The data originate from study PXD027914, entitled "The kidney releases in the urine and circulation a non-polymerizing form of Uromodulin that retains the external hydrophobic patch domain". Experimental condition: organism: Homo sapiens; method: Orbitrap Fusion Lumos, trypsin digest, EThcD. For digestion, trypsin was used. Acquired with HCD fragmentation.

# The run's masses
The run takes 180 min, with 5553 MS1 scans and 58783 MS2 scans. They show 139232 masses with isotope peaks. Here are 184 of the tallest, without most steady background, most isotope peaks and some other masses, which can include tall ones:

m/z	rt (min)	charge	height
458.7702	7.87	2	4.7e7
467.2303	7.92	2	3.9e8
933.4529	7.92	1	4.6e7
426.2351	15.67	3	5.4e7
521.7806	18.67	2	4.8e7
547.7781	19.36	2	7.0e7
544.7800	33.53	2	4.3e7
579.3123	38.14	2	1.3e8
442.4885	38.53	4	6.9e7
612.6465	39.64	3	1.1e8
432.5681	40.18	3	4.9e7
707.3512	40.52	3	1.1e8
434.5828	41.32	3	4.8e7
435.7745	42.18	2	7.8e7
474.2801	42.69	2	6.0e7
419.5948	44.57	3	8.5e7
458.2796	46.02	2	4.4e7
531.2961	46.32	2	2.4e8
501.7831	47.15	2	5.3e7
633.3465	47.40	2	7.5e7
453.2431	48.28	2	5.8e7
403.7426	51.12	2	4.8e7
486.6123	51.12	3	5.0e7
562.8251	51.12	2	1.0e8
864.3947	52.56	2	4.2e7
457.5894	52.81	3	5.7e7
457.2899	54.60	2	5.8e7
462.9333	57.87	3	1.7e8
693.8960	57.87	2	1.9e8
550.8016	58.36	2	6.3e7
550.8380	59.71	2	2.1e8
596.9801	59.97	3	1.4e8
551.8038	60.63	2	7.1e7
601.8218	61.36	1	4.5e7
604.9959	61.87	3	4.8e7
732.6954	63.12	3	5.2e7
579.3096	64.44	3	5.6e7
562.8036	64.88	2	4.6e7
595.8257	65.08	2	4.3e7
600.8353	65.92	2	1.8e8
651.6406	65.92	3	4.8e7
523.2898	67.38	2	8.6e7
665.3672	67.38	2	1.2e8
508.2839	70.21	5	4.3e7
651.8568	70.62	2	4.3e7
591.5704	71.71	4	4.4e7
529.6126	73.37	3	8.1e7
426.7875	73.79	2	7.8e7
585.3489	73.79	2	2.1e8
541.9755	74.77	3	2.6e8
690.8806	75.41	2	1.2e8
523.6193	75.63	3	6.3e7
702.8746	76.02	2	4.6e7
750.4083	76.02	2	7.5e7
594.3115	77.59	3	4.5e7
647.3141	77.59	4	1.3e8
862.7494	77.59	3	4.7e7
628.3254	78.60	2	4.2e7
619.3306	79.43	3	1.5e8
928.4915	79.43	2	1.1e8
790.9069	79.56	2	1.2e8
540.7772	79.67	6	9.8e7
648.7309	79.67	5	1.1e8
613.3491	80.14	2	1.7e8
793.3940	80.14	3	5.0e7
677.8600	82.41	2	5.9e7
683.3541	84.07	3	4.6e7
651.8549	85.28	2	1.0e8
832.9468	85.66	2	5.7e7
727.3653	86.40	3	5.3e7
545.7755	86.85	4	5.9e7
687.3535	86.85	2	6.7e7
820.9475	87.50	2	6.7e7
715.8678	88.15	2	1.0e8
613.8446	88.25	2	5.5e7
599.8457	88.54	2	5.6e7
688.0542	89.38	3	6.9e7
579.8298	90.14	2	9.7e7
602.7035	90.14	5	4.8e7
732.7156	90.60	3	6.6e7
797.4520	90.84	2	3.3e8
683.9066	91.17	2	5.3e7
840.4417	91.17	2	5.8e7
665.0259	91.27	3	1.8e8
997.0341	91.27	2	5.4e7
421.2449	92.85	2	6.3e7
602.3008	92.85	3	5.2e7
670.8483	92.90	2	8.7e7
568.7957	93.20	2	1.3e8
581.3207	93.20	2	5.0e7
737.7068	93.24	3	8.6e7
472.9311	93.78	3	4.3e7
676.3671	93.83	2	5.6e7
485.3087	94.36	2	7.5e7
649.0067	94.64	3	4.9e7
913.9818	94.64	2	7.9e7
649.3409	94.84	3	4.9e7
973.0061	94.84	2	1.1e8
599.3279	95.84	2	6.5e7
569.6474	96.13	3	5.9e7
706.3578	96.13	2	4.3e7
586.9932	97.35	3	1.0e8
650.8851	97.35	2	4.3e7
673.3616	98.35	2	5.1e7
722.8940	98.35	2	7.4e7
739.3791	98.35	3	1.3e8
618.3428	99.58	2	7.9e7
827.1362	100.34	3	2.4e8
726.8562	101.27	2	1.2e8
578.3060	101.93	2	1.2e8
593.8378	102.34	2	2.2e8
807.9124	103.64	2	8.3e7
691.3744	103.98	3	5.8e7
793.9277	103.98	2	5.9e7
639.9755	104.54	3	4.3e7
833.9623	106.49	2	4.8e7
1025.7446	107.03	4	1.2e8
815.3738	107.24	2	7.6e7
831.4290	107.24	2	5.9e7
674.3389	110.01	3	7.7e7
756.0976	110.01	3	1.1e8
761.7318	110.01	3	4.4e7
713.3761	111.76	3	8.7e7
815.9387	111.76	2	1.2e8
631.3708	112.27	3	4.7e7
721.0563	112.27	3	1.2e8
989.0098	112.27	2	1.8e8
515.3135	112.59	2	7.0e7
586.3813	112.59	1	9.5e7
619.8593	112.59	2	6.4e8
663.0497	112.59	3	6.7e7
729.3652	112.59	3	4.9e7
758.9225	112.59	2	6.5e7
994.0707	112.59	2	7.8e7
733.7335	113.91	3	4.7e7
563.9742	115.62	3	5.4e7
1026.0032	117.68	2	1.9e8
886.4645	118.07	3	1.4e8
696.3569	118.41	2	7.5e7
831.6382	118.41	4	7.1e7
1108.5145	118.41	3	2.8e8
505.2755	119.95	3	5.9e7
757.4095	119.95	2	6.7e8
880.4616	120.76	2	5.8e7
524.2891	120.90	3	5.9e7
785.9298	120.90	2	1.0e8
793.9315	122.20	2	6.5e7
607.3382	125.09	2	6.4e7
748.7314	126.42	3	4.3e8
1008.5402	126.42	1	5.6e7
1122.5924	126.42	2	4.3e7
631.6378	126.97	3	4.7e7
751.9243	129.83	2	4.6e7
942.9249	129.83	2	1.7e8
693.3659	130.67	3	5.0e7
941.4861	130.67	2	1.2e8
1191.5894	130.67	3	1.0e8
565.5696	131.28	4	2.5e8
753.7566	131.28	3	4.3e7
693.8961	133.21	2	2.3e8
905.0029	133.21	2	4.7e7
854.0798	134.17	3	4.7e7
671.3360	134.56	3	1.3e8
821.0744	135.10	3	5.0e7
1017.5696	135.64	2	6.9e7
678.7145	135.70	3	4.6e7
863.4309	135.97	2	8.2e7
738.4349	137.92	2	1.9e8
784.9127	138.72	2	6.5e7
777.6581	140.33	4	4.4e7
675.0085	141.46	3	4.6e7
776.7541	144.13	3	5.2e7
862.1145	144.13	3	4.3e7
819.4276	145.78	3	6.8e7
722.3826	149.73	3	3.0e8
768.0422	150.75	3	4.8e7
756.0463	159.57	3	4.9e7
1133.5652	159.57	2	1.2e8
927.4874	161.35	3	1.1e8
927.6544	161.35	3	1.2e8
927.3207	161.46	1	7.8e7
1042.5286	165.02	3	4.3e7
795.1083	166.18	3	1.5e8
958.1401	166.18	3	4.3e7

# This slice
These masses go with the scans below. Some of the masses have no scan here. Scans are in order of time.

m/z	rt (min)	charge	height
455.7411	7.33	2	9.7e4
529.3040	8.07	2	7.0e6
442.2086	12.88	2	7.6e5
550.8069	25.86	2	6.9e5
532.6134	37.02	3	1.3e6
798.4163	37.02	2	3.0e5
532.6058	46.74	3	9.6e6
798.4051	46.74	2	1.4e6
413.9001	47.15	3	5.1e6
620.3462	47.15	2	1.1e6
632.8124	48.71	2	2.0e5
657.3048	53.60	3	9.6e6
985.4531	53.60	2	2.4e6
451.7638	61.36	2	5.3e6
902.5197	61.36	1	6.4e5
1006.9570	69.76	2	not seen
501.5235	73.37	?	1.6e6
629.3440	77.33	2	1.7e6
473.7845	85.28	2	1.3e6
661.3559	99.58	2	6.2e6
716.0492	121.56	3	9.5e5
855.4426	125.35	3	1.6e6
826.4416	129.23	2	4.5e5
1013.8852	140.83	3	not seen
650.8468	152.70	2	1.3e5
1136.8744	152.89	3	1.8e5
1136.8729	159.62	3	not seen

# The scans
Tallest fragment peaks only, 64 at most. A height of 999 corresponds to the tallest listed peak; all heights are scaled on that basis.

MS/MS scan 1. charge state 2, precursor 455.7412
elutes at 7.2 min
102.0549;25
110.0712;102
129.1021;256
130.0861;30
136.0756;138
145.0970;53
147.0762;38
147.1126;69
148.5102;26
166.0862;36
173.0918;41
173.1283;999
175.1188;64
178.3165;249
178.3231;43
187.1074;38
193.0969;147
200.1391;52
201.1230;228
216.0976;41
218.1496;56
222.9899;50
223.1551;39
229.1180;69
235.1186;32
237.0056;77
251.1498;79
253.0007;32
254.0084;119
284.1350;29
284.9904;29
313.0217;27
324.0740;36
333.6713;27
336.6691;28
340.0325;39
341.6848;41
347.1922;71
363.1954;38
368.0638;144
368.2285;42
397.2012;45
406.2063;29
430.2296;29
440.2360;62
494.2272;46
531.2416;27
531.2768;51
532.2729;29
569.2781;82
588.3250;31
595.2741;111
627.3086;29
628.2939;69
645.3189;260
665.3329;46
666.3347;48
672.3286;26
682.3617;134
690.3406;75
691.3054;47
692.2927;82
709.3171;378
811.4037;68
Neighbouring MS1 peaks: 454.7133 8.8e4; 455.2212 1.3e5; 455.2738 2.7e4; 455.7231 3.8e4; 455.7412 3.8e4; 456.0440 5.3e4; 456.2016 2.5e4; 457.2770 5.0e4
Match: VELEHQR
How sure: 0.95
Ion assignments: immonium E 102.0549, immonium H 110.0712, y1 175.1188, a2 201.1230, b2 229.1180, y5++ 341.6848, y6-H2O++ 397.2012, y6++ 406.2063, y3 440.2360, y4 569.2781, y5-NH3 665.3329, y5 682.3617, y6 811.4037

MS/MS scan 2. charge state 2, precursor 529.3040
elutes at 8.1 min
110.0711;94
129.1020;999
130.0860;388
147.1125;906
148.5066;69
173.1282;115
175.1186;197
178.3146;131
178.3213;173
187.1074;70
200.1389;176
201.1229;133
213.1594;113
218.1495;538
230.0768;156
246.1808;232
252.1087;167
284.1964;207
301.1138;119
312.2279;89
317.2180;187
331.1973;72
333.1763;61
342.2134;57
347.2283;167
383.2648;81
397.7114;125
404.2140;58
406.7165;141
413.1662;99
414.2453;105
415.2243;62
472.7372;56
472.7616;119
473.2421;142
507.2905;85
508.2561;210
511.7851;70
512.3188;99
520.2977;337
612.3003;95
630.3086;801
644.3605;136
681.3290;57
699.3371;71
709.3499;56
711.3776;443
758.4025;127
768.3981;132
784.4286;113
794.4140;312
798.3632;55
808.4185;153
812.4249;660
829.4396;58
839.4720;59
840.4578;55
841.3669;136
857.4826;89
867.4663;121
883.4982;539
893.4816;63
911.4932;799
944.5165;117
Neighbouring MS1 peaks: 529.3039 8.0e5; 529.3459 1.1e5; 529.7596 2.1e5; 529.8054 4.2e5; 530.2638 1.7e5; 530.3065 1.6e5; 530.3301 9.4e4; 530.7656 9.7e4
Match: LSGRPAETVK
How sure: 0.75
Next best: LSGRPEATVK (0.25)
Another sequence also explains some of the peaks.
Ion assignments for the leading candidate: y1-H2O 129.1020, y1-NH3 130.0860, y1 147.1125, a2 173.1282, b2 201.1229, y2 246.1808, y3 347.2283, b8-H2O++ 397.7114, b8++ 406.7165, b4 414.2453, y9++ 472.7616, parent-H2O++ 520.2977, y6 644.3605, b7 711.3776, a8 784.4286, b8-H2O 794.4140, b8 812.4249, y8-H2O 839.4720, y8-NH3 840.4578, y8 857.4826, a9 883.4982, b9-H2O 893.4816, b9 911.4932, y9 944.5165

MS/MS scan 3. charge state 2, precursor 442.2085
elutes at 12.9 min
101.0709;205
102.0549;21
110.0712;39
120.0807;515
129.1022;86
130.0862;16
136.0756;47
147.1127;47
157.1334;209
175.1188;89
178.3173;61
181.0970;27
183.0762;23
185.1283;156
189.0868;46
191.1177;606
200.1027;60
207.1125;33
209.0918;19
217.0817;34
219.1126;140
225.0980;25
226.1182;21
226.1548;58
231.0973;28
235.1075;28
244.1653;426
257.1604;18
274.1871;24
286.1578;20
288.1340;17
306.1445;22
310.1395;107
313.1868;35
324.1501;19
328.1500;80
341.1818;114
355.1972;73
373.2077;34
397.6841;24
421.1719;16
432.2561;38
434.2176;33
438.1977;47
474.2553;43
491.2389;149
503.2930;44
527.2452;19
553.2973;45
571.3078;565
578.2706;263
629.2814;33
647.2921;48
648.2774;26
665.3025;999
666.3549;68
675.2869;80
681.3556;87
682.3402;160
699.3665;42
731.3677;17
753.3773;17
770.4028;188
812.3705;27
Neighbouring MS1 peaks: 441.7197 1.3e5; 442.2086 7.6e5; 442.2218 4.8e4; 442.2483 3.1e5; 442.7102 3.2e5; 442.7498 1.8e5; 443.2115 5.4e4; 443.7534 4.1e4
Match: AFSSGC(+57.02)VR
How sure: 0.99
Ion assignments: immonium F 120.0807, y1 175.1188, a2 191.1177, internal-FS-CO 207.1125, b2 219.1126, internal-FS 235.1075, y2-NH3 257.1604, y2 274.1871, b3-H2O 288.1340, b3 306.1445, y6-H2O++ 324.1501, y7-H2O++ 397.6841, y3 434.2176, y4 491.2389, y5 578.2706, y6-H2O 647.2921, y6-NH3 648.2774, y6 665.3025, y7 812.3705
Probably mixed in: IAQPTEPK (2+), giving y1 147.1127, b2 185.1283, y2 244.1653, b3 313.1868, y3 373.2077, y4 474.2553, y5 571.3078, y6 699.3665, y7 770.4028

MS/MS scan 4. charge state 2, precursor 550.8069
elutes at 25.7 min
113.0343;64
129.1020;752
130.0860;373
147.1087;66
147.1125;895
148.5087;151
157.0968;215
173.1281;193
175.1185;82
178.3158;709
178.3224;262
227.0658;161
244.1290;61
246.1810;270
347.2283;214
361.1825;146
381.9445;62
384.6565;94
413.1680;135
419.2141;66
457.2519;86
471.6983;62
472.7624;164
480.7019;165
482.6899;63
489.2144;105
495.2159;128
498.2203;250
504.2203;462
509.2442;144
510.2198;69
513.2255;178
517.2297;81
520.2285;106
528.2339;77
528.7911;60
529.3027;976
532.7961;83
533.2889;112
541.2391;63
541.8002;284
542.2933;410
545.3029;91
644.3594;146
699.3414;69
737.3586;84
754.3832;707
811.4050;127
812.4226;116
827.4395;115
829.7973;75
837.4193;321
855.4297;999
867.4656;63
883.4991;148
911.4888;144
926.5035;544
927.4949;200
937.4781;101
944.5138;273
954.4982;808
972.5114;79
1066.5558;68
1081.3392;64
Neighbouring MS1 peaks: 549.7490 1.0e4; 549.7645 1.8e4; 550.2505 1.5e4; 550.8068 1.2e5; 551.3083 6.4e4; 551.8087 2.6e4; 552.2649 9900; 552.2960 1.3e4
Match: (+43.01)-LSGRPAETVK
How sure: 0.90
Ion assignments: a1 129.1020, y1-NH3 130.0860, y1 147.1125, b1 157.0968, b2 244.1290, y2 246.1810, y3 347.2283, b8-H2O++ 419.2141, b4 457.2519, y9++ 472.7624, y5-H2O 529.3027, parent-H2O++ 541.8002, parent-NH3++ 542.2933, y6 644.3594, b7-NH3 737.3586, b7 754.3832, a8 827.4395, b8-H2O 837.4193, b8 855.4297, y9-H2O 926.5035, y9-NH3 927.4949, b9-NH3 937.4781, y9 944.5138, b9 954.4982

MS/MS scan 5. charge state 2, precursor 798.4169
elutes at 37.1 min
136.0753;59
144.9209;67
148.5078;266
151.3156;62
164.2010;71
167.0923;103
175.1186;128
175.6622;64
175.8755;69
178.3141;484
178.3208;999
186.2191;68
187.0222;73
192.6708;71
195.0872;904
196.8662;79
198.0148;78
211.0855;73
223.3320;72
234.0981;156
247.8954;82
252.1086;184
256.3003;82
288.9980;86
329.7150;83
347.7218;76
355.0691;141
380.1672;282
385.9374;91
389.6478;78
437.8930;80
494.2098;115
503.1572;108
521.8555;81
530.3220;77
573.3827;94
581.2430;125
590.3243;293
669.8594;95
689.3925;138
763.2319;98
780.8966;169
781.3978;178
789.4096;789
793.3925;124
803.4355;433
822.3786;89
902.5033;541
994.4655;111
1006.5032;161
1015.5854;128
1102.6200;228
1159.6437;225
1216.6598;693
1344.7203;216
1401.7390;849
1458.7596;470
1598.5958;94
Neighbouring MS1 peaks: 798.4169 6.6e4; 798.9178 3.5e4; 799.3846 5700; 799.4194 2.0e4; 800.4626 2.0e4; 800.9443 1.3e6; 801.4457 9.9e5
Match: HGGQGGSIVNVSSVAAR
How sure: 0.99
Ion assignments: a2 167.0923, y1 175.1186, b2 195.0872, b3-H2O 234.0981, b3 252.1086, b4 380.1672, b6 494.2098, b7 581.2430, y6 590.3243, y7 689.3925, parent-H2O++ 789.4096, b9 793.3925, y8 803.4355, y9 902.5033, b11 1006.5032, y10 1015.5854, y11 1102.6200, y12 1159.6437, y13 1216.6598, y14 1344.7203, y15 1401.7390, y16 1458.7596

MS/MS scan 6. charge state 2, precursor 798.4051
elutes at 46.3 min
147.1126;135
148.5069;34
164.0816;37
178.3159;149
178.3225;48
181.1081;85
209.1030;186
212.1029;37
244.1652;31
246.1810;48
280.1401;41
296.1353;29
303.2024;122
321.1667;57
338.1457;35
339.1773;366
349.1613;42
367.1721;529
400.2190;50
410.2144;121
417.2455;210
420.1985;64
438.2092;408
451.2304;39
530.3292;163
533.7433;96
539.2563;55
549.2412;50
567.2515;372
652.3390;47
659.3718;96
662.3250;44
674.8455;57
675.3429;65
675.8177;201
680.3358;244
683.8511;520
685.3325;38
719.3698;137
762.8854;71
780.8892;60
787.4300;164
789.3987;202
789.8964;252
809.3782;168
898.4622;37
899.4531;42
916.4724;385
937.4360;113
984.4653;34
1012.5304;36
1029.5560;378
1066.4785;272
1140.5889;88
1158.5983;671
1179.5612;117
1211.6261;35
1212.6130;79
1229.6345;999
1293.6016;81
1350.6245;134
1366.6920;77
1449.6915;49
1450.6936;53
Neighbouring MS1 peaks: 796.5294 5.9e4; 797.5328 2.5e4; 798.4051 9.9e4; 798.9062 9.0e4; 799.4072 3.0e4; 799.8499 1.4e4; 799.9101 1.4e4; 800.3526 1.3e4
Match: ASAHAEIEQELNGVK
How sure: 0.99
Ion assignments: y1 147.1126, internal-AH-CO 181.1081, internal-AH 209.1030, b3-H2O 212.1029, y2 246.1810, internal-AHA 280.1401, internal-SAH 296.1353, y3 303.2024, internal-HAE 338.1457, a4 339.1773, b4-H2O 349.1613, b4 367.1721, y4-NH3 400.2190, a5 410.2144, y4 417.2455, b5-H2O 420.1985, b5 438.2092, internal-HAEI 451.2304, y5 530.3292, b10++ 533.7433, a6 539.2563, b6-H2O 549.2412, b6 567.2515, a7 652.3390, y6 659.3718, b7-H2O 662.3250, y12-H2O++ 674.8455, y12-NH3++ 675.3429, b13++ 675.8177, b7 680.3358, y12++ 683.8511, y13++ 719.3698, y14++ 762.8854, y7 787.4300, parent-H2O++ 789.3987, parent-NH3++ 789.8964, b8 809.3782, y8-H2O 898.4622, y8-NH3 899.4531, y8 916.4724, b9 937.4360, y9-NH3 1012.5304, y9 1029.5560, b10 1066.4785, y10-H2O 1140.5889, y10 1158.5983, b11 1179.5612, y11-H2O 1211.6261, y11-NH3 1212.6130, y11 1229.6345, b12 1293.6016, b13 1350.6245, y12 1366.6920, b14 1449.6915, b14 13C 1450.6936

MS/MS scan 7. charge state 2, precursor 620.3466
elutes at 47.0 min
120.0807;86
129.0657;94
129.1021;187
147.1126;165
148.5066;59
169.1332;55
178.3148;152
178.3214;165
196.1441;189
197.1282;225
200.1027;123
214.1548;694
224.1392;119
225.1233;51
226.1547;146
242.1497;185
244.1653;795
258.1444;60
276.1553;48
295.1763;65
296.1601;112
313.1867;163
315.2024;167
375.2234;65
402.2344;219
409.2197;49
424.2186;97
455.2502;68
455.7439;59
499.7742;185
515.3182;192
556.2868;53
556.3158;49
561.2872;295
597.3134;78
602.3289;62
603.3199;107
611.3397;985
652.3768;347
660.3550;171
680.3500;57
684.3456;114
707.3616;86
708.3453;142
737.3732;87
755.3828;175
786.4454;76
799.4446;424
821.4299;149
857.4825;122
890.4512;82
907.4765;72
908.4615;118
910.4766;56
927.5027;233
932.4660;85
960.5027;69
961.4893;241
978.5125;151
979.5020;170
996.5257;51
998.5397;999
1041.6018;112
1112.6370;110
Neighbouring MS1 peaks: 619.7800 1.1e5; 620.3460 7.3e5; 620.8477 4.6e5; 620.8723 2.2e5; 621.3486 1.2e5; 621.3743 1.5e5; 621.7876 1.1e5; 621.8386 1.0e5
Match: QIAQFHLSAPK
How sure: 0.99
Ion assignments: immonium F 120.0807, y1-H2O 129.1021, y1 147.1126, internal-AQ 200.1027, a2 214.1548, b2-H2O 224.1392, b2-NH3 225.1233, y2-H2O 226.1547, b2 242.1497, y2 244.1653, b3-H2O 295.1763, b3-NH3 296.1601, b3 313.1867, y3 315.2024, y4 402.2344, internal-HLSA 409.2197, b4-NH3 424.2186, y8-H2O++ 455.2502, y8-NH3++ 455.7439, y9++ 499.7742, y5 515.3182, y10++ 556.3158, parent-H2O++ 611.3397, y6 652.3768, b6-H2O 707.3616, b6-NH3 708.3453, y7 799.4446, b7-NH3 821.4299, b8-H2O 907.4765, b8-NH3 908.4615, y8-NH3 910.4766, y8 927.5027, b9-H2O 978.5125, b9-NH3 979.5020, b9 996.5257, y9 998.5397

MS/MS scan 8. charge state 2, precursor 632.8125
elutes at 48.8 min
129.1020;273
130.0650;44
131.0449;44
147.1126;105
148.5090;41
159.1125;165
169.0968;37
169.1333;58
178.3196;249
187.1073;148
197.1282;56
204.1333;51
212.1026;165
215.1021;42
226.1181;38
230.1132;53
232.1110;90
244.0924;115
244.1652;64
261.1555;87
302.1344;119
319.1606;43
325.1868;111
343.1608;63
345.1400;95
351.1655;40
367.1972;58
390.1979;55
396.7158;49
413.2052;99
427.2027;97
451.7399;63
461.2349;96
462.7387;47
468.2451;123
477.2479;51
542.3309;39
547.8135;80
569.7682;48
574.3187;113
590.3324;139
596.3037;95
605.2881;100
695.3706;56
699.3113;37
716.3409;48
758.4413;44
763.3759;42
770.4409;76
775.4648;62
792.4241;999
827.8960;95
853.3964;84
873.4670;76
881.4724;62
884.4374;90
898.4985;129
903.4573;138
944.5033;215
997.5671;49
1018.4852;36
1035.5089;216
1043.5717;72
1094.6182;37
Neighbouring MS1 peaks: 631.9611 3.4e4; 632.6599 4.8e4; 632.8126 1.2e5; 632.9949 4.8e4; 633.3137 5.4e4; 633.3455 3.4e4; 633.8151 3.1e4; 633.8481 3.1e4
Match: (+43.01)-SVDQPVQTGYK
How sure: 0.85
Ion assignments: y1-H2O 129.1020, b1 131.0449, y1 147.1126, b2-H2O 212.1026, b2 230.1132, internal-QPV 325.1868, internal-VDQ 343.1608, b3 345.1400, y3 367.1972, y7++ 396.7158, y8-H2O++ 451.7399, y4 468.2451, y5 596.3037, y6 695.3706, y7 792.4241, y8-NH3 903.4573, y9-NH3 1018.4852, y9 1035.5089

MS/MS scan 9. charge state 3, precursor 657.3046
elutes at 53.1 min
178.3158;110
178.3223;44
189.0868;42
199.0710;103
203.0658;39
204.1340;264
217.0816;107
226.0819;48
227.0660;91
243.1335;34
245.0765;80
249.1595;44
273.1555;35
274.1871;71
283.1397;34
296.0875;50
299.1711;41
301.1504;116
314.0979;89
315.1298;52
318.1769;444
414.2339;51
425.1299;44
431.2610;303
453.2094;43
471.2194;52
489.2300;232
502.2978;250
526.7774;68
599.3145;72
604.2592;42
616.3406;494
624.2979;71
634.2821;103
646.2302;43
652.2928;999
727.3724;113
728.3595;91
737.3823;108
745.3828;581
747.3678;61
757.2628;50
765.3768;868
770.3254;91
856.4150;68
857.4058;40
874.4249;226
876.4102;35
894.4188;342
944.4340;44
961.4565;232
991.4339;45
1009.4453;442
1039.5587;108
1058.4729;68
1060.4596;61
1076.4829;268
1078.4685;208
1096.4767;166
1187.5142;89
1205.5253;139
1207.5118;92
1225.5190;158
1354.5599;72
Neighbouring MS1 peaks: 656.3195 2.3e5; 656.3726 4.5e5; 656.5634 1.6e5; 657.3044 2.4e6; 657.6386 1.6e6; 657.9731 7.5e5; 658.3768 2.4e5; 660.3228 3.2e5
Match: KGSTDYIEDSEENALNGK
How sure: 0.99
Ion assignments: internal-ST 189.0868, internal-TD-H2O 199.0710, internal-DS 203.0658, y2 204.1340, internal-TD 217.0816, internal-ED-H2O 227.0660, internal-IE 243.1335, internal-ED 245.0765, b3 273.1555, internal-NAL 299.1711, y3-NH3 301.1504, internal-ENA 315.1298, y3 318.1769, y4-NH3 414.2339, y4 431.2610, b5-H2O 471.2194, b5 489.2300, y5 502.2978, y6-NH3 599.3145, b11-H2O++ 604.2592, y6 616.3406, a6 624.2979, b6-H2O 634.2821, b6 652.2928, y7-H2O 727.3724, y7-NH3 728.3595, a7 737.3823, y7 745.3828, b7-H2O 747.3678, b7 765.3768, b14++ 770.3254, y8-H2O 856.4150, y8-NH3 857.4058, y8 874.4249, b8-H2O 876.4102, b8 894.4188, y9-NH3 944.4340, y9 961.4565, b9-H2O 991.4339, b9 1009.4453, y10-H2O 1058.4729, y10 1076.4829, b10-H2O 1078.4685, b10 1096.4767, y11-H2O 1187.5142, y11 1205.5253, b11-H2O 1207.5118, b11 1225.5190, b12 1354.5599

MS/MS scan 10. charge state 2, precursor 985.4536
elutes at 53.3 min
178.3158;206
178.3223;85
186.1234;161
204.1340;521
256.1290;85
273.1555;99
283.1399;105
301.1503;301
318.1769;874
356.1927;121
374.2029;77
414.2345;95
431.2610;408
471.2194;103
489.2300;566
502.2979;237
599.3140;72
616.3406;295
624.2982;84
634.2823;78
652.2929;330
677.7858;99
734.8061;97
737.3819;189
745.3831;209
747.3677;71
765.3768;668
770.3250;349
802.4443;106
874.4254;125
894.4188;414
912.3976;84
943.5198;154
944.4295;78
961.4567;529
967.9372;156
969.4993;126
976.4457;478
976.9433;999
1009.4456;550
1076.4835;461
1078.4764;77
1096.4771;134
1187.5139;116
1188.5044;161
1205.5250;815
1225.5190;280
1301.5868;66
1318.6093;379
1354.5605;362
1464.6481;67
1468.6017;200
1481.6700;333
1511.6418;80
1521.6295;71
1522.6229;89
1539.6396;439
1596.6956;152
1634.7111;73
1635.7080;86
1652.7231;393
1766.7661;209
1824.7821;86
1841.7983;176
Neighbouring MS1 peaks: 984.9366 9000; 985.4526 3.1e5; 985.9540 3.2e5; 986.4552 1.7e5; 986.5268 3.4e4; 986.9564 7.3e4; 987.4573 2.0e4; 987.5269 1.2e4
Same neutral mass as scan 9, in a different charge state and at about the same time. The peaks in common include scan 9's y4, y5, y6, y7, y8, y9, y10 and y11.
Match: KGSTDYIEDSEENALNGK
How sure: 0.99
Ion assignments: b2 186.1234, y2 204.1340, b3-NH3 256.1290, b3 273.1555, y3-NH3 301.1503, y3 318.1769, b4-H2O 356.1927, b4 374.2029, y4-NH3 414.2345, y4 431.2610, b5-H2O 471.2194, b5 489.2300, y5 502.2979, y6-NH3 599.3140, y6 616.3406, a6 624.2982, b6-H2O 634.2823, b6 652.2929, b12++ 677.7858, b13++ 734.8061, a7 737.3819, y7 745.3831, b7-H2O 747.3677, b7 765.3768, b14++ 770.3250, y8 874.4254, b8 894.4188, b17++ 912.3976, y9-NH3 944.4295, y9 961.4567, parent-H2O++ 976.4457, parent-NH3++ 976.9433, b9 1009.4456, y10 1076.4835, b10-H2O 1078.4764, b10 1096.4771, y11-H2O 1187.5139, y11-NH3 1188.5044, y11 1205.5250, b11 1225.5190, y12-NH3 1301.5868, y12 1318.6093, b12 1354.5605, y13-NH3 1464.6481, b13 1468.6017, y13 1481.6700, a14 1511.6418, b14-H2O 1521.6295, b14-NH3 1522.6229, b14 1539.6396, y14 1596.6956, b15-H2O 1634.7111, b15-NH3 1635.7080, b15 1652.7231, b16 1766.7661, y17-NH3 1824.7821, y17 1841.7983

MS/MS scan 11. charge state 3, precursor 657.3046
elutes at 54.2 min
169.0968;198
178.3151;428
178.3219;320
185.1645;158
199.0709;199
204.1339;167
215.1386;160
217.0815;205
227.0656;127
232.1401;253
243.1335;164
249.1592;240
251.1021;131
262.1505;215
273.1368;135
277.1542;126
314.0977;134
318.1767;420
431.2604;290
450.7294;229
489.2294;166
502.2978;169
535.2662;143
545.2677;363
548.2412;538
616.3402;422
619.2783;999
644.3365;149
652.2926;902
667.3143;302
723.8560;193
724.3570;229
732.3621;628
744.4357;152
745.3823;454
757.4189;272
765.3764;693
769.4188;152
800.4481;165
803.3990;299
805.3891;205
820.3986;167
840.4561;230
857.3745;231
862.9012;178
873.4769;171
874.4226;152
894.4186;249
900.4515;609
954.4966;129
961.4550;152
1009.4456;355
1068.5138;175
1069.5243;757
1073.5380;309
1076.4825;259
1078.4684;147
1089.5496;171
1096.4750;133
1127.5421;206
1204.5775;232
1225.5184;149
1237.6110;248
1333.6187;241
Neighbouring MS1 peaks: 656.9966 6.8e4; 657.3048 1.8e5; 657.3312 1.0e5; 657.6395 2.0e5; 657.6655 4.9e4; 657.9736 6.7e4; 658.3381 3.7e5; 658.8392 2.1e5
The same precursor as scan 9. The peaks in common include that scan's y3, y4, y5, y6, y7, y8, y9 and y10.
Match: KGSTDYIEDSEENALNGK
How sure: 0.99
Ion assignments: b2-NH3 169.0968, y2 204.1339, y3 318.1767, y4 431.2604, b5 489.2294, y5 502.2978, y6 616.3402, b6 652.2926, y7 745.3823, b7 765.3764, y8 874.4226, b8 894.4186, y9 961.4550, b9 1009.4456, y10 1076.4825, b10-H2O 1078.4684, b10 1096.4750, b11 1225.5184

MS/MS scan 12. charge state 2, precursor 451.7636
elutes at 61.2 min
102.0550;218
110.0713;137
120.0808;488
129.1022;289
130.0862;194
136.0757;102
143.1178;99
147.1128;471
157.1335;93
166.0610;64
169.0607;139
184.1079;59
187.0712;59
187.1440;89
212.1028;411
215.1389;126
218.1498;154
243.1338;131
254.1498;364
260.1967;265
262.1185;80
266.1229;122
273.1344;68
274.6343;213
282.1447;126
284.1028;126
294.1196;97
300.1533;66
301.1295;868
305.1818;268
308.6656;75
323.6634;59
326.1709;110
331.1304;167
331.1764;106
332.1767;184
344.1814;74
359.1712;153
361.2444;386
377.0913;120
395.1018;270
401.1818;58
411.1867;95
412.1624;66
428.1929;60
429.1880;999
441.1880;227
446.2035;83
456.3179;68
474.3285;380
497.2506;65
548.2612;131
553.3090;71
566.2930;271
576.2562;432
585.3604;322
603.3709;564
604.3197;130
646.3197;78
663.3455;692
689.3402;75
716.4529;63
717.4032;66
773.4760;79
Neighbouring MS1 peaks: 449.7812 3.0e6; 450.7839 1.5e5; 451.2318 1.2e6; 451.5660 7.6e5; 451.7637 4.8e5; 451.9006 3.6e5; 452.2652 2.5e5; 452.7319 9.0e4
Match: EGIELTLK
How sure: 0.99
Ion assignments: a1 102.0550, y1-H2O 129.1022, y1-NH3 130.0862, y1 147.1128, b2-H2O 169.0607, b2 187.0712, y2 260.1967, b3-H2O 282.1447, b3 300.1533, internal-ELT-H2O 326.1709, internal-ELT 344.1814, y3 361.2444, b4-H2O 411.1867, y4-H2O 456.3179, y4 474.3285, y5-H2O 585.3604, y5 603.3709, y6 716.4529, y7 773.4760
Probably mixed in: YHQFLPNFSAK (3+), giving y2 218.1498, b2 301.1295, y3 305.1818, b3 429.1880, y5 566.2930, b4 576.2562, y6 663.3455, b5 689.3402

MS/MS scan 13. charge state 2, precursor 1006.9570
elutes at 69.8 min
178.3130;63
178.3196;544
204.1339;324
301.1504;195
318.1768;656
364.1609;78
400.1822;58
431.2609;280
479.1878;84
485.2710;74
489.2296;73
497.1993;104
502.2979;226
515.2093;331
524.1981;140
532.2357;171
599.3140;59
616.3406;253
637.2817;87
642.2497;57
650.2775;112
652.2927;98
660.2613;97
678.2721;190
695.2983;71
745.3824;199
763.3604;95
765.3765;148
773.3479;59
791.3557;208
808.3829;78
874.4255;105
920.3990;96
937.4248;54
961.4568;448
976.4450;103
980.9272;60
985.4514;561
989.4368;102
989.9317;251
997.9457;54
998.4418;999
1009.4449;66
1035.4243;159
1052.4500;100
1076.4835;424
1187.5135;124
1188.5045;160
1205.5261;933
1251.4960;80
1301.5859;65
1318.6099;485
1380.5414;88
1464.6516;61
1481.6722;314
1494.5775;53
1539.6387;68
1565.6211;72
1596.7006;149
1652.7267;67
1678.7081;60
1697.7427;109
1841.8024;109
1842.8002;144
Relative to scan 10, the neutral mass is about 43.01 Da heavier. Shared peaks include scan 10's y8, y9, y10, y11, y12, y13, y14 and y17. Moved by the same mass: that scan's b5 to 532.2357, b6 to 695.2983, b7 to 808.3829, b8 to 937.4248, b9 to 1052.4500.
Match: (+43.01)-KGSTDYIEDSEENALNGK
How sure: 0.90
Ion assignments: y2 204.1339, y3-NH3 301.1504, y3 318.1768, b4-NH3 400.1822, y4 431.2609, y5-NH3 485.2710, y5 502.2979, b5-NH3 515.2093, b5 532.2357, y6-NH3 599.3140, y6 616.3406, b6-NH3 678.2721, b6 695.2983, y7 745.3824, b7-NH3 791.3557, b7 808.3829, y8 874.4255, b8-NH3 920.3990, b8 937.4248, y9 961.4568, parent-H2O++ 997.9457, parent-NH3++ 998.4418, b9-NH3 1035.4243, b9 1052.4500, y10 1076.4835, y11-H2O 1187.5135, y11-NH3 1188.5045, y11 1205.5261, b11-NH3 1251.4960, y12-NH3 1301.5859, y12 1318.6099, b12-NH3 1380.5414, y13-NH3 1464.6516, y13 1481.6722, b13-NH3 1494.5775, b14-NH3 1565.6211, y14 1596.7006, b15-NH3 1678.7081, y15 1697.7427, y17 1841.8024, y17 13C 1842.8002

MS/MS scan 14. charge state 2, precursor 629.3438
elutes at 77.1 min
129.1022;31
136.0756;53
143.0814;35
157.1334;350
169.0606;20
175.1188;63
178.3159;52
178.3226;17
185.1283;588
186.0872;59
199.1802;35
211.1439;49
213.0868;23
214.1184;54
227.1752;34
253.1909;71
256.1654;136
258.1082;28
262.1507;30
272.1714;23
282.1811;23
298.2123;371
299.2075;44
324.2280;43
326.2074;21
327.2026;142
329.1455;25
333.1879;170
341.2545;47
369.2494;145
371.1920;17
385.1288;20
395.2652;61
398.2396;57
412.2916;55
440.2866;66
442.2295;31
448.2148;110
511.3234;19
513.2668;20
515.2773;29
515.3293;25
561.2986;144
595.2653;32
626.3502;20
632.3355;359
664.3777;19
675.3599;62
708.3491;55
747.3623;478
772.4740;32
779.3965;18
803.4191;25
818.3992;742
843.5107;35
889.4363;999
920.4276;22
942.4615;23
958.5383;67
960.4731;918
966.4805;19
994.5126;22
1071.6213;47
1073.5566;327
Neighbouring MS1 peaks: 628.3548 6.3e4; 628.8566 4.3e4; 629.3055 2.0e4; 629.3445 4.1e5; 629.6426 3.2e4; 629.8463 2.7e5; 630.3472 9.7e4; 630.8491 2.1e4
Match: ALLAAADALDASR
How sure: 0.99
Ion assignments: internal-AA 143.0814, a2 157.1334, y1 175.1188, b2 185.1283, internal-LL-CO 199.1802, internal-AAA 214.1184, internal-LL 227.1752, internal-LAA 256.1654, internal-AAD 258.1082, y2 262.1507, b3 298.2123, internal-LAAA 327.2026, internal-AAAD 329.1455, y3 333.1879, a4 341.2545, b4 369.2494, internal-ADAL 371.1920, a5 412.2916, b5 440.2866, y4 448.2148, b6 511.3234, y5 561.2986, b7 626.3502, y6 632.3355, y7 747.3623, y8 818.3992, y9 889.4363, y10-H2O 942.4615, y10 960.4731, y11 1073.5566

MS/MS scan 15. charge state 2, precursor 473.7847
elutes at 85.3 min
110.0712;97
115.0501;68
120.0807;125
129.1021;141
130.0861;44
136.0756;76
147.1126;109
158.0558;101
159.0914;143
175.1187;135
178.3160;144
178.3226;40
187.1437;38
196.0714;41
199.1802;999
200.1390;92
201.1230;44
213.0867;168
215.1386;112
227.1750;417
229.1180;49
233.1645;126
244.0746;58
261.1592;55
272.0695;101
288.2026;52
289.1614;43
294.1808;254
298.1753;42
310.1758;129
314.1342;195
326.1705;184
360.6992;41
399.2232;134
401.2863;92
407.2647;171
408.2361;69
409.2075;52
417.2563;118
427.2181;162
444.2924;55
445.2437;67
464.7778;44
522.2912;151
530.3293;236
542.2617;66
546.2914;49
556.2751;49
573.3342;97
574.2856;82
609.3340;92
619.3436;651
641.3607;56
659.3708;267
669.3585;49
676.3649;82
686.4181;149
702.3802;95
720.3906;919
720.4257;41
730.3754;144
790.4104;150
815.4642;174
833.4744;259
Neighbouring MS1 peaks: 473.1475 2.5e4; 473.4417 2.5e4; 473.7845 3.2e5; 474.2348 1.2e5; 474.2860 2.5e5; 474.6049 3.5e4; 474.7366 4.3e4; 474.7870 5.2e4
Match: ILTPDIFK
How sure: 0.99
Ion assignments: immonium F 120.0807, y1-H2O 129.1021, y1-NH3 130.0861, y1 147.1126, internal-LT-CO 187.1437, a2 199.1802, internal-DI-CO 201.1230, internal-PD 213.0867, internal-LT 215.1386, b2 227.1750, internal-DI 229.1180, internal-IF-CO 233.1645, internal-IF 261.1592, y2 294.1808, y5++ 310.1758, internal-TPD 314.1342, internal-PDI 326.1705, y6++ 360.6992, y3 407.2647, y7-H2O++ 408.2361, internal-LTPD 427.2181, parent-H2O++ 464.7778, y4 522.2912, y5 619.3436, y6-H2O 702.3802, y6 720.3906, y7-H2O 815.4642, y7 833.4744

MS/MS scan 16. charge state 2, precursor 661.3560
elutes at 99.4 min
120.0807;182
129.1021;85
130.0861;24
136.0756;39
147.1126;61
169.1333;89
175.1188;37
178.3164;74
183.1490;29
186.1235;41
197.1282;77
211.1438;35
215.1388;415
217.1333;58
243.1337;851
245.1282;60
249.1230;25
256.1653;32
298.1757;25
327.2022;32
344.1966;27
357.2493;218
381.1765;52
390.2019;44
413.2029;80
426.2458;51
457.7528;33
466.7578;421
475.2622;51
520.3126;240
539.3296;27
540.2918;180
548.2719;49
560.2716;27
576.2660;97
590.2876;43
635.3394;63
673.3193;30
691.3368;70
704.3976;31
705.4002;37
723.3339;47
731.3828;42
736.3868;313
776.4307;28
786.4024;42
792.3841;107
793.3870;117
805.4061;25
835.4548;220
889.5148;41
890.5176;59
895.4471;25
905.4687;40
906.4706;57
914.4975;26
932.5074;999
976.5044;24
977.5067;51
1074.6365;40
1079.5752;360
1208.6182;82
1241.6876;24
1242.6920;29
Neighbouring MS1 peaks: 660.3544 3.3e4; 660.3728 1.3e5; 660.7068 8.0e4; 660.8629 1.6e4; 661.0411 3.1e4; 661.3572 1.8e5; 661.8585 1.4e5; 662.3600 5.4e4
Match: IEFPVTDYPIK
How sure: 0.99
Ion assignments: immonium F 120.0807, y1-H2O 129.1021, y1-NH3 130.0861, immonium Y 136.0756, y1 147.1126, internal-PV-CO 169.1333, internal-PI-CO 183.1490, internal-PV 197.1282, internal-PI 211.1438, a2 215.1388, internal-FP-CO 217.1333, b2 243.1337, internal-FP 245.1282, internal-PVT 298.1757, internal-FPV 344.1966, y3 357.2493, b3 390.2019, internal-PVTD 413.2029, y8-H2O++ 457.7528, y8++ 466.7578, y4 520.3126, y9++ 540.2918, internal-PVTDY 576.2660, y5 635.3394, internal-PVTDYP 673.3193, y6 736.3868, y7 835.4548, y8-H2O 914.4975, y8 932.5074, y9 1079.5752, y10 1208.6182

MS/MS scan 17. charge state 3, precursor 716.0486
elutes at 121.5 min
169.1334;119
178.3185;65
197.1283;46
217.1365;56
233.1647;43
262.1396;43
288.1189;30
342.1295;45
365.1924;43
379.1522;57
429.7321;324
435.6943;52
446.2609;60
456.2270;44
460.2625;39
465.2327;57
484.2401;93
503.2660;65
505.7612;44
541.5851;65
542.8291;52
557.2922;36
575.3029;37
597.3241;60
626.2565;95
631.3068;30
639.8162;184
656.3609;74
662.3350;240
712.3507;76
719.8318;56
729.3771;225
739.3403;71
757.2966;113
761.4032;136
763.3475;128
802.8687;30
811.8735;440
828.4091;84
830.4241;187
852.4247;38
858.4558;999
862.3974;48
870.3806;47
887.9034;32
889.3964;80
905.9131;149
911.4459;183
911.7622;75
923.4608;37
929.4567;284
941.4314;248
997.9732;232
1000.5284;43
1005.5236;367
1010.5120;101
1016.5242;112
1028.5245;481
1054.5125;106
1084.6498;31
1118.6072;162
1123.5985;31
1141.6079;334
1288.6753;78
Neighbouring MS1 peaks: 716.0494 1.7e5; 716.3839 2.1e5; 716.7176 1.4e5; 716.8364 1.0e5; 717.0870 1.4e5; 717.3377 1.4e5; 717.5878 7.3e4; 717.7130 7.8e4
Match: KLADEVGDTVLFPVSEAIDK
How sure: 0.99
Ion assignments: internal-PV-CO 169.1334, internal-PV 197.1283, y2 262.1396, internal-SEA 288.1189, y8++ 429.7321, y4 446.2609, b9-H2O++ 456.2270, b9++ 465.2327, internal-PVSEA 484.2401, y9++ 503.2660, b10-H2O++ 505.7612, b5 557.2922, y5 575.3029, internal-PVSEAI 597.3241, b6 656.3609, y6 662.3350, y7 761.4032, b8 828.4091, y8 858.4558, b9-H2O 911.4459, b9 929.4567, a10 1000.5284, y9 1005.5236, b10-H2O 1010.5120, b10 1028.5245, y10 1118.6072, b11-H2O 1123.5985, b11 1141.6079, b12 1288.6753

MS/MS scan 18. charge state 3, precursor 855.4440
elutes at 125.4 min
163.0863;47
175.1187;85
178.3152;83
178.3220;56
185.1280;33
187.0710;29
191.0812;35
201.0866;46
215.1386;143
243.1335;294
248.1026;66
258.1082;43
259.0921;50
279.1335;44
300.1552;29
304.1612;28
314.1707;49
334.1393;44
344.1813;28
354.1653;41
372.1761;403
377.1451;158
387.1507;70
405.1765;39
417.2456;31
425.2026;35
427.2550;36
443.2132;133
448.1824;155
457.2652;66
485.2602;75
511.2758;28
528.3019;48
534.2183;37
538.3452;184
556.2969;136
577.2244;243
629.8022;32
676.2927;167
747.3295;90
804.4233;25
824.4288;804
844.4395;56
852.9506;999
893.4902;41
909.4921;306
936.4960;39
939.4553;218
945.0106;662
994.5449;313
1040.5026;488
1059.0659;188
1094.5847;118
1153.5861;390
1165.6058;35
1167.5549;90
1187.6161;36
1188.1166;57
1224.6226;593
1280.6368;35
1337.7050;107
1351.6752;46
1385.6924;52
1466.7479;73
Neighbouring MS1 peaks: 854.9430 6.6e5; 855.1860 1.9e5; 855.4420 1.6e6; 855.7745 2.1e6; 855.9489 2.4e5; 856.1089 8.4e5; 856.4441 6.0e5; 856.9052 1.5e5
Match: (+43.01)-FGEAEVALPGGC(+57.02)AIGSRPVDLHIR
How sure: 0.40
Ion assignments: a1 163.0863, y1 175.1187, internal-AL 185.1280, internal-GE 187.0710, b1 191.0812, internal-EA 201.0866, b2 248.1026, internal-GEA 258.1082, internal-AEV 300.1552, b3 377.1451, internal-GEAE 387.1507, b4 448.1824, y4 538.3452, b5 577.2244, b6 676.2927, b7 747.3295, y15++ 804.4233, y16-NH3++ 844.4395, y16++ 852.9506, y17++ 909.4921, y18-NH3++ 936.4960, b9-H2O 939.4553, y18++ 945.0106, y19++ 994.5449, y20++ 1059.0659, y21++ 1094.5847, y23++ 1187.6161, y23++ 13C 1188.1166

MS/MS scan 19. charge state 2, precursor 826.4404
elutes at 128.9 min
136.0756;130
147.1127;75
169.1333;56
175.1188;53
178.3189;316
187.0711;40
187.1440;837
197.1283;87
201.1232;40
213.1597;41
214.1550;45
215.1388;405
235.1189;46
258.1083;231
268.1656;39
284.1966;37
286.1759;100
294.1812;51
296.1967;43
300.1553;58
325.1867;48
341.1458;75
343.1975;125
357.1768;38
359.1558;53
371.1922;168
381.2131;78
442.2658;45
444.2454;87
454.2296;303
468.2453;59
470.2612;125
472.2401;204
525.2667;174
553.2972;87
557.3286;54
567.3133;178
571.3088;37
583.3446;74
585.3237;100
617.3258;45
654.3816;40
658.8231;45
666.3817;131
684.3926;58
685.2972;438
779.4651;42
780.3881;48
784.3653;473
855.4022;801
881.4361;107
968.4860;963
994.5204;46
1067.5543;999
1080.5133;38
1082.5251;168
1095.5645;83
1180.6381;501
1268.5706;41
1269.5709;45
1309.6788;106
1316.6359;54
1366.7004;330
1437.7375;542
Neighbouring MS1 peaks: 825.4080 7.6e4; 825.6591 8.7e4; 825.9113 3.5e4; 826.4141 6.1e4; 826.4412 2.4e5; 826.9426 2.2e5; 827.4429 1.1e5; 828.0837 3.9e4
Match: TIAGEIVLAVC(+57.02)GSSFK
How sure: 0.99
Ion assignments: y1 147.1127, internal-GE 187.0711, a2 187.1440, b2-H2O 197.1283, internal-IV 213.1597, b2 215.1388, internal-AGE 258.1083, b3-H2O 268.1656, internal-VLA 284.1966, b3 286.1759, y2 294.1812, internal-GEI 300.1553, b4-H2O 325.1867, b4 343.1975, internal-IAGE 371.1922, y3 381.2131, a5 444.2454, b5-H2O 454.2296, y4 468.2453, b5 472.2401, y5 525.2667, a6 557.3286, b6-H2O 567.3133, b6 585.3237, b7-H2O 666.3817, b7 684.3926, y6 685.2972, b8-H2O 779.4651, y7 784.3653, y8 855.4022, y9 968.4860, y10 1067.5543, y11 1180.6381, y12 1309.6788, y13 1366.7004, y14 1437.7375

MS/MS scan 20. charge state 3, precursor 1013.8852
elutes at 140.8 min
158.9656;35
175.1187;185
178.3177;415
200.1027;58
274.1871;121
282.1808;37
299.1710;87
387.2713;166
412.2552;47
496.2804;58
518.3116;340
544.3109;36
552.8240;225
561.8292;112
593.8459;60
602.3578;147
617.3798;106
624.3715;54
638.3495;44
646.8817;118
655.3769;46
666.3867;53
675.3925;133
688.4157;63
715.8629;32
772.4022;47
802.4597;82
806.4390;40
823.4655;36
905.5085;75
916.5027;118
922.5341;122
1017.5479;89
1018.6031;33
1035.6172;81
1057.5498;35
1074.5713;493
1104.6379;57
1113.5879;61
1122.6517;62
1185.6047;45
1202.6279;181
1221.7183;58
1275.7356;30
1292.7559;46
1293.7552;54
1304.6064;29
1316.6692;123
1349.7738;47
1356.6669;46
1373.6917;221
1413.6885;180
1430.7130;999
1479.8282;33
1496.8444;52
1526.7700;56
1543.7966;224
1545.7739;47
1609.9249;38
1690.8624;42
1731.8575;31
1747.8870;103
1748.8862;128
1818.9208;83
Match: QAVLKDPAVLSVAGFIGGNQGTNNAVMLVR
How sure: 0.99
Ion assignments: y1 175.1187, b2 200.1027, y2 274.1871, b3 299.1710, y3 387.2713, b4 412.2552, y4 518.3116, b11-H2O++ 552.8240, b11++ 561.8292, b12-H2O++ 602.3578, y5 617.3798, b6-NH3 638.3495, b13++ 646.8817, b6 655.3769, b14-H2O++ 666.3867, b14++ 675.3925, y6 688.4157, y14++ 715.8629, y15++ 772.4022, y7 802.4597, b8-NH3 806.4390, b8 823.4655, b9-NH3 905.5085, y8 916.5027, b9 922.5341, y9 1017.5479, b10 1035.6172, y10-NH3 1057.5498, y10 1074.5713, b11-H2O 1104.6379, b11 1122.6517, y11-NH3 1185.6047, y11 1202.6279, b12 1221.7183, b13-NH3 1275.7356, b13 1292.7559, b13 13C 1293.7552, y12 1316.6692, b14 1349.7738, y13-NH3 1356.6669, y13 1373.6917, y14-NH3 1413.6885, y14 1430.7130, b15-NH3 1479.8282, b15 1496.8444, y15-NH3 1526.7700, y15 1543.7966, b16 1609.9249, y16 1690.8624, y17 1747.8870, y17 13C 1748.8862, y18 1818.9208

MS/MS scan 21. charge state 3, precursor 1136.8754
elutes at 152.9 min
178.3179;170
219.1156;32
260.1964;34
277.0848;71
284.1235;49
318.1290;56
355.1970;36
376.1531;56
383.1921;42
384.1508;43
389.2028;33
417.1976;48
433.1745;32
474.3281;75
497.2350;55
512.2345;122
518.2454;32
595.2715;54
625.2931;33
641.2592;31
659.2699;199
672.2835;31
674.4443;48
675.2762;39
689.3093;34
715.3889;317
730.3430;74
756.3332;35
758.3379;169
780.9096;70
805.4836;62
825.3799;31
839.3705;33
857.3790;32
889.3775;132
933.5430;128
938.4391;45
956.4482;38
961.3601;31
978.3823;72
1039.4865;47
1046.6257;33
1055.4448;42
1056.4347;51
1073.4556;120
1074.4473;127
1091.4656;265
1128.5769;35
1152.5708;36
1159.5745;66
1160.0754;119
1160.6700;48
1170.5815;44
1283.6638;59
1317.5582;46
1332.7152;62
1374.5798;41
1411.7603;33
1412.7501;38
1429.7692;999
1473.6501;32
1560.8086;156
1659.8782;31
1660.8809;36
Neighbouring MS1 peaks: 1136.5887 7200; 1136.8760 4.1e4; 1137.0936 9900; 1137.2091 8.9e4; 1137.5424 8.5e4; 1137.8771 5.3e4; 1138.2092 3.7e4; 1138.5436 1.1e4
Match: TTDVTGNC(+57.02)ELPEGVEM(+15.99)VMPGDNIQMTVTLIK
How sure: 0.99
Ion assignments: y2 260.1964, internal-EM(+15.99) 277.0848, internal-PEG 284.1235, b3 318.1290, internal-VEM(+15.99) 376.1531, internal-PEGV 383.1921, internal-PGDN 384.1508, a4 389.2028, b4 417.1976, internal-GVEM(+15.99) 433.1745, y4 474.3281, internal-PGDNI 497.2350, internal-PEGVE 512.2345, b5 518.2454, internal-PGDNIQ 625.2931, internal-PEGVEM(+15.99) 659.2699, b7-NH3 672.2835, y6 674.4443, b7 689.3093, y13++ 715.3889, y14++ 780.9096, y7 805.4836, y8 933.5430, b9-NH3 961.3601, b9 978.3823, y9 1046.6257, b10-H2O 1073.4556, b10-NH3 1074.4473, b10 1091.4656, y21++ 1159.5745, y21++ 13C 1160.0754, y10 1160.6700, b12 1317.5582, y12 1332.7152, b13 1374.5798, y13-H2O 1411.7603, y13-NH3 1412.7501, y13 1429.7692, b14 1473.6501, y14 1560.8086, y15 1659.8782, y15 13C 1660.8809

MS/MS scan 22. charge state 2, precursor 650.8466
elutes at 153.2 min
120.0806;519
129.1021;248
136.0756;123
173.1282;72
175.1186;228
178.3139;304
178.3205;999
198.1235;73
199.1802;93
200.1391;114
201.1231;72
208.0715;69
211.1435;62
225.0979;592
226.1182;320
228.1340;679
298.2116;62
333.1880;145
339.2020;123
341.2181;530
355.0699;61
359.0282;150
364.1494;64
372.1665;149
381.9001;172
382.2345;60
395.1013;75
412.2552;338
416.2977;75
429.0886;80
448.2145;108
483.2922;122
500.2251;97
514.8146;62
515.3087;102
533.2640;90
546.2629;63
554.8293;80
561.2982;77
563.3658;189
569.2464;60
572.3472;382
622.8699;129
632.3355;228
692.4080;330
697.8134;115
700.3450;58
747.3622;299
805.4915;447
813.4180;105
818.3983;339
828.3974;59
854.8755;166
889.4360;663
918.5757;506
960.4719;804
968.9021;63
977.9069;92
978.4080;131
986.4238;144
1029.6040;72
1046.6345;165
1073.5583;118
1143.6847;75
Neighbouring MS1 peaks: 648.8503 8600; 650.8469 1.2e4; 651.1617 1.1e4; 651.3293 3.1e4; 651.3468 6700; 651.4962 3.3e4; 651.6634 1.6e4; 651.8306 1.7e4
Compared with scan 14, this peptide measures about 43.01 Da heavier. Recurring here: that scan's y4, y5, y6, y7, y8, y9, y10 and y11. Moved by the same mass: scan 14's b2 to 228.1340, b3 to 341.2181, b4 to 412.2552, b5 to 483.2922.
Match: (+43.01)-ALLAAADALDASR
How sure: 0.85
Ion assignments: y1 175.1186, a2 200.1391, b2 228.1340, internal-LLA 298.2116, y3 333.1880, b3 341.2181, b4 412.2552, y4 448.2145, b5 483.2922, y5 561.2982, y6 632.3355, y7 747.3622, y8 818.3983, y9 889.4360, y10 960.4719, y11 1073.5583

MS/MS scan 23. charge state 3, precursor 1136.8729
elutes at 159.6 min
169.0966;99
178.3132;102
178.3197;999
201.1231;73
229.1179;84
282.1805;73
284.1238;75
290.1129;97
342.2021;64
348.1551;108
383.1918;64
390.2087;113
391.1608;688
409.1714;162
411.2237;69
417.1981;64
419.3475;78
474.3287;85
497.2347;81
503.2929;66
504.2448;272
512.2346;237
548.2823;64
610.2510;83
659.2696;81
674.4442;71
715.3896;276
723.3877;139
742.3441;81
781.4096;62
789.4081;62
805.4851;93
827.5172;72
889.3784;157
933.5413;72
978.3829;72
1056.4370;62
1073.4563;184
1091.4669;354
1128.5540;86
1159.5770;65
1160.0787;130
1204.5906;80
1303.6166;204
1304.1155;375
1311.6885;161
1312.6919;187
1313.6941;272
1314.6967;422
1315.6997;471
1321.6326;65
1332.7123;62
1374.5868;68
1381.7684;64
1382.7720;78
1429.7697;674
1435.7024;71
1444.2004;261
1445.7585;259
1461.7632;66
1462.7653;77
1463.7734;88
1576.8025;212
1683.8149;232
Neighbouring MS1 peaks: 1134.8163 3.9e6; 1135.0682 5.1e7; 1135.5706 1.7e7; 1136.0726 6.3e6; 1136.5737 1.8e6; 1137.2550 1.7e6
Same precursor as scan 21, but 7 min later. A modification may sit on another residue here, which would move the fragments between the two sites. Recurring here: that scan's y4, y6, y7, y8, y12, y13, y13++ and y21++.
Match: TTDVTGNC(+57.02)ELPEGVEMVM(+15.99)PGDNIQMTVTLIK
How sure: 0.85
Ion assignments: internal-PEG 284.1238, internal-PEGV 383.1918, b4 417.1981, y4 474.3287, internal-PGDNI 497.2347, internal-PEGVE 512.2346, y6 674.4442, y13++ 715.3896, y7 805.4851, y8 933.5413, b9 978.3829, b10-H2O 1073.4563, b10 1091.4669, y21++ 1159.5770, y21++ 13C 1160.0787, y12-H2O 1314.6967, y12-NH3 1315.6997, y12 1332.7123, b13 1374.5868, y13 1429.7697, y14 1576.8025

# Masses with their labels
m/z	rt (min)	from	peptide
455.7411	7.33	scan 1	VELEHQR
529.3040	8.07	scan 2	LSGRPAETVK (uncertain)
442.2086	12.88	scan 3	AFSSGC(+57.02)VR
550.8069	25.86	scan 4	(+43.01)-LSGRPAETVK
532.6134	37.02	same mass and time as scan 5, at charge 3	HGGQGGSIVNVSSVAAR
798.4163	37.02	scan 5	HGGQGGSIVNVSSVAAR
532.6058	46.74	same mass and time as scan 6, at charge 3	ASAHAEIEQELNGVK
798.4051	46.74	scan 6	ASAHAEIEQELNGVK
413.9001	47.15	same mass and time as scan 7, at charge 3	QIAQFHLSAPK
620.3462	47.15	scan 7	QIAQFHLSAPK
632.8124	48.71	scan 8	(+43.01)-SVDQPVQTGYK
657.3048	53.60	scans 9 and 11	KGSTDYIEDSEENALNGK
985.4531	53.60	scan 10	KGSTDYIEDSEENALNGK
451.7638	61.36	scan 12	EGIELTLK
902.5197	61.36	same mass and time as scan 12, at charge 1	EGIELTLK
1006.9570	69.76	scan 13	(+43.01)-KGSTDYIEDSEENALNGK
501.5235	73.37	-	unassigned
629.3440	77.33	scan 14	ALLAAADALDASR
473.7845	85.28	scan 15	ILTPDIFK
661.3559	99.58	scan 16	IEFPVTDYPIK
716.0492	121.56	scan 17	KLADEVGDTVLFPVSEAIDK
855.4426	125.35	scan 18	(+43.01)-FGEAEVALPGGC(+57.02)AIGSRPVDLHIR (only a guess)
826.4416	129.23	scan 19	TIAGEIVLAVC(+57.02)GSSFK
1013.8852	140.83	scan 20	QAVLKDPAVLSVAGFIGGNQGTNNAVMLVR
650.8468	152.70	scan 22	(+43.01)-ALLAAADALDASR
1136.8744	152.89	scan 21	TTDVTGNC(+57.02)ELPEGVEM(+15.99)VMPGDNIQMTVTLIK
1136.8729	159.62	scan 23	TTDVTGNC(+57.02)ELPEGVEMVM(+15.99)PGDNIQMTVTLIK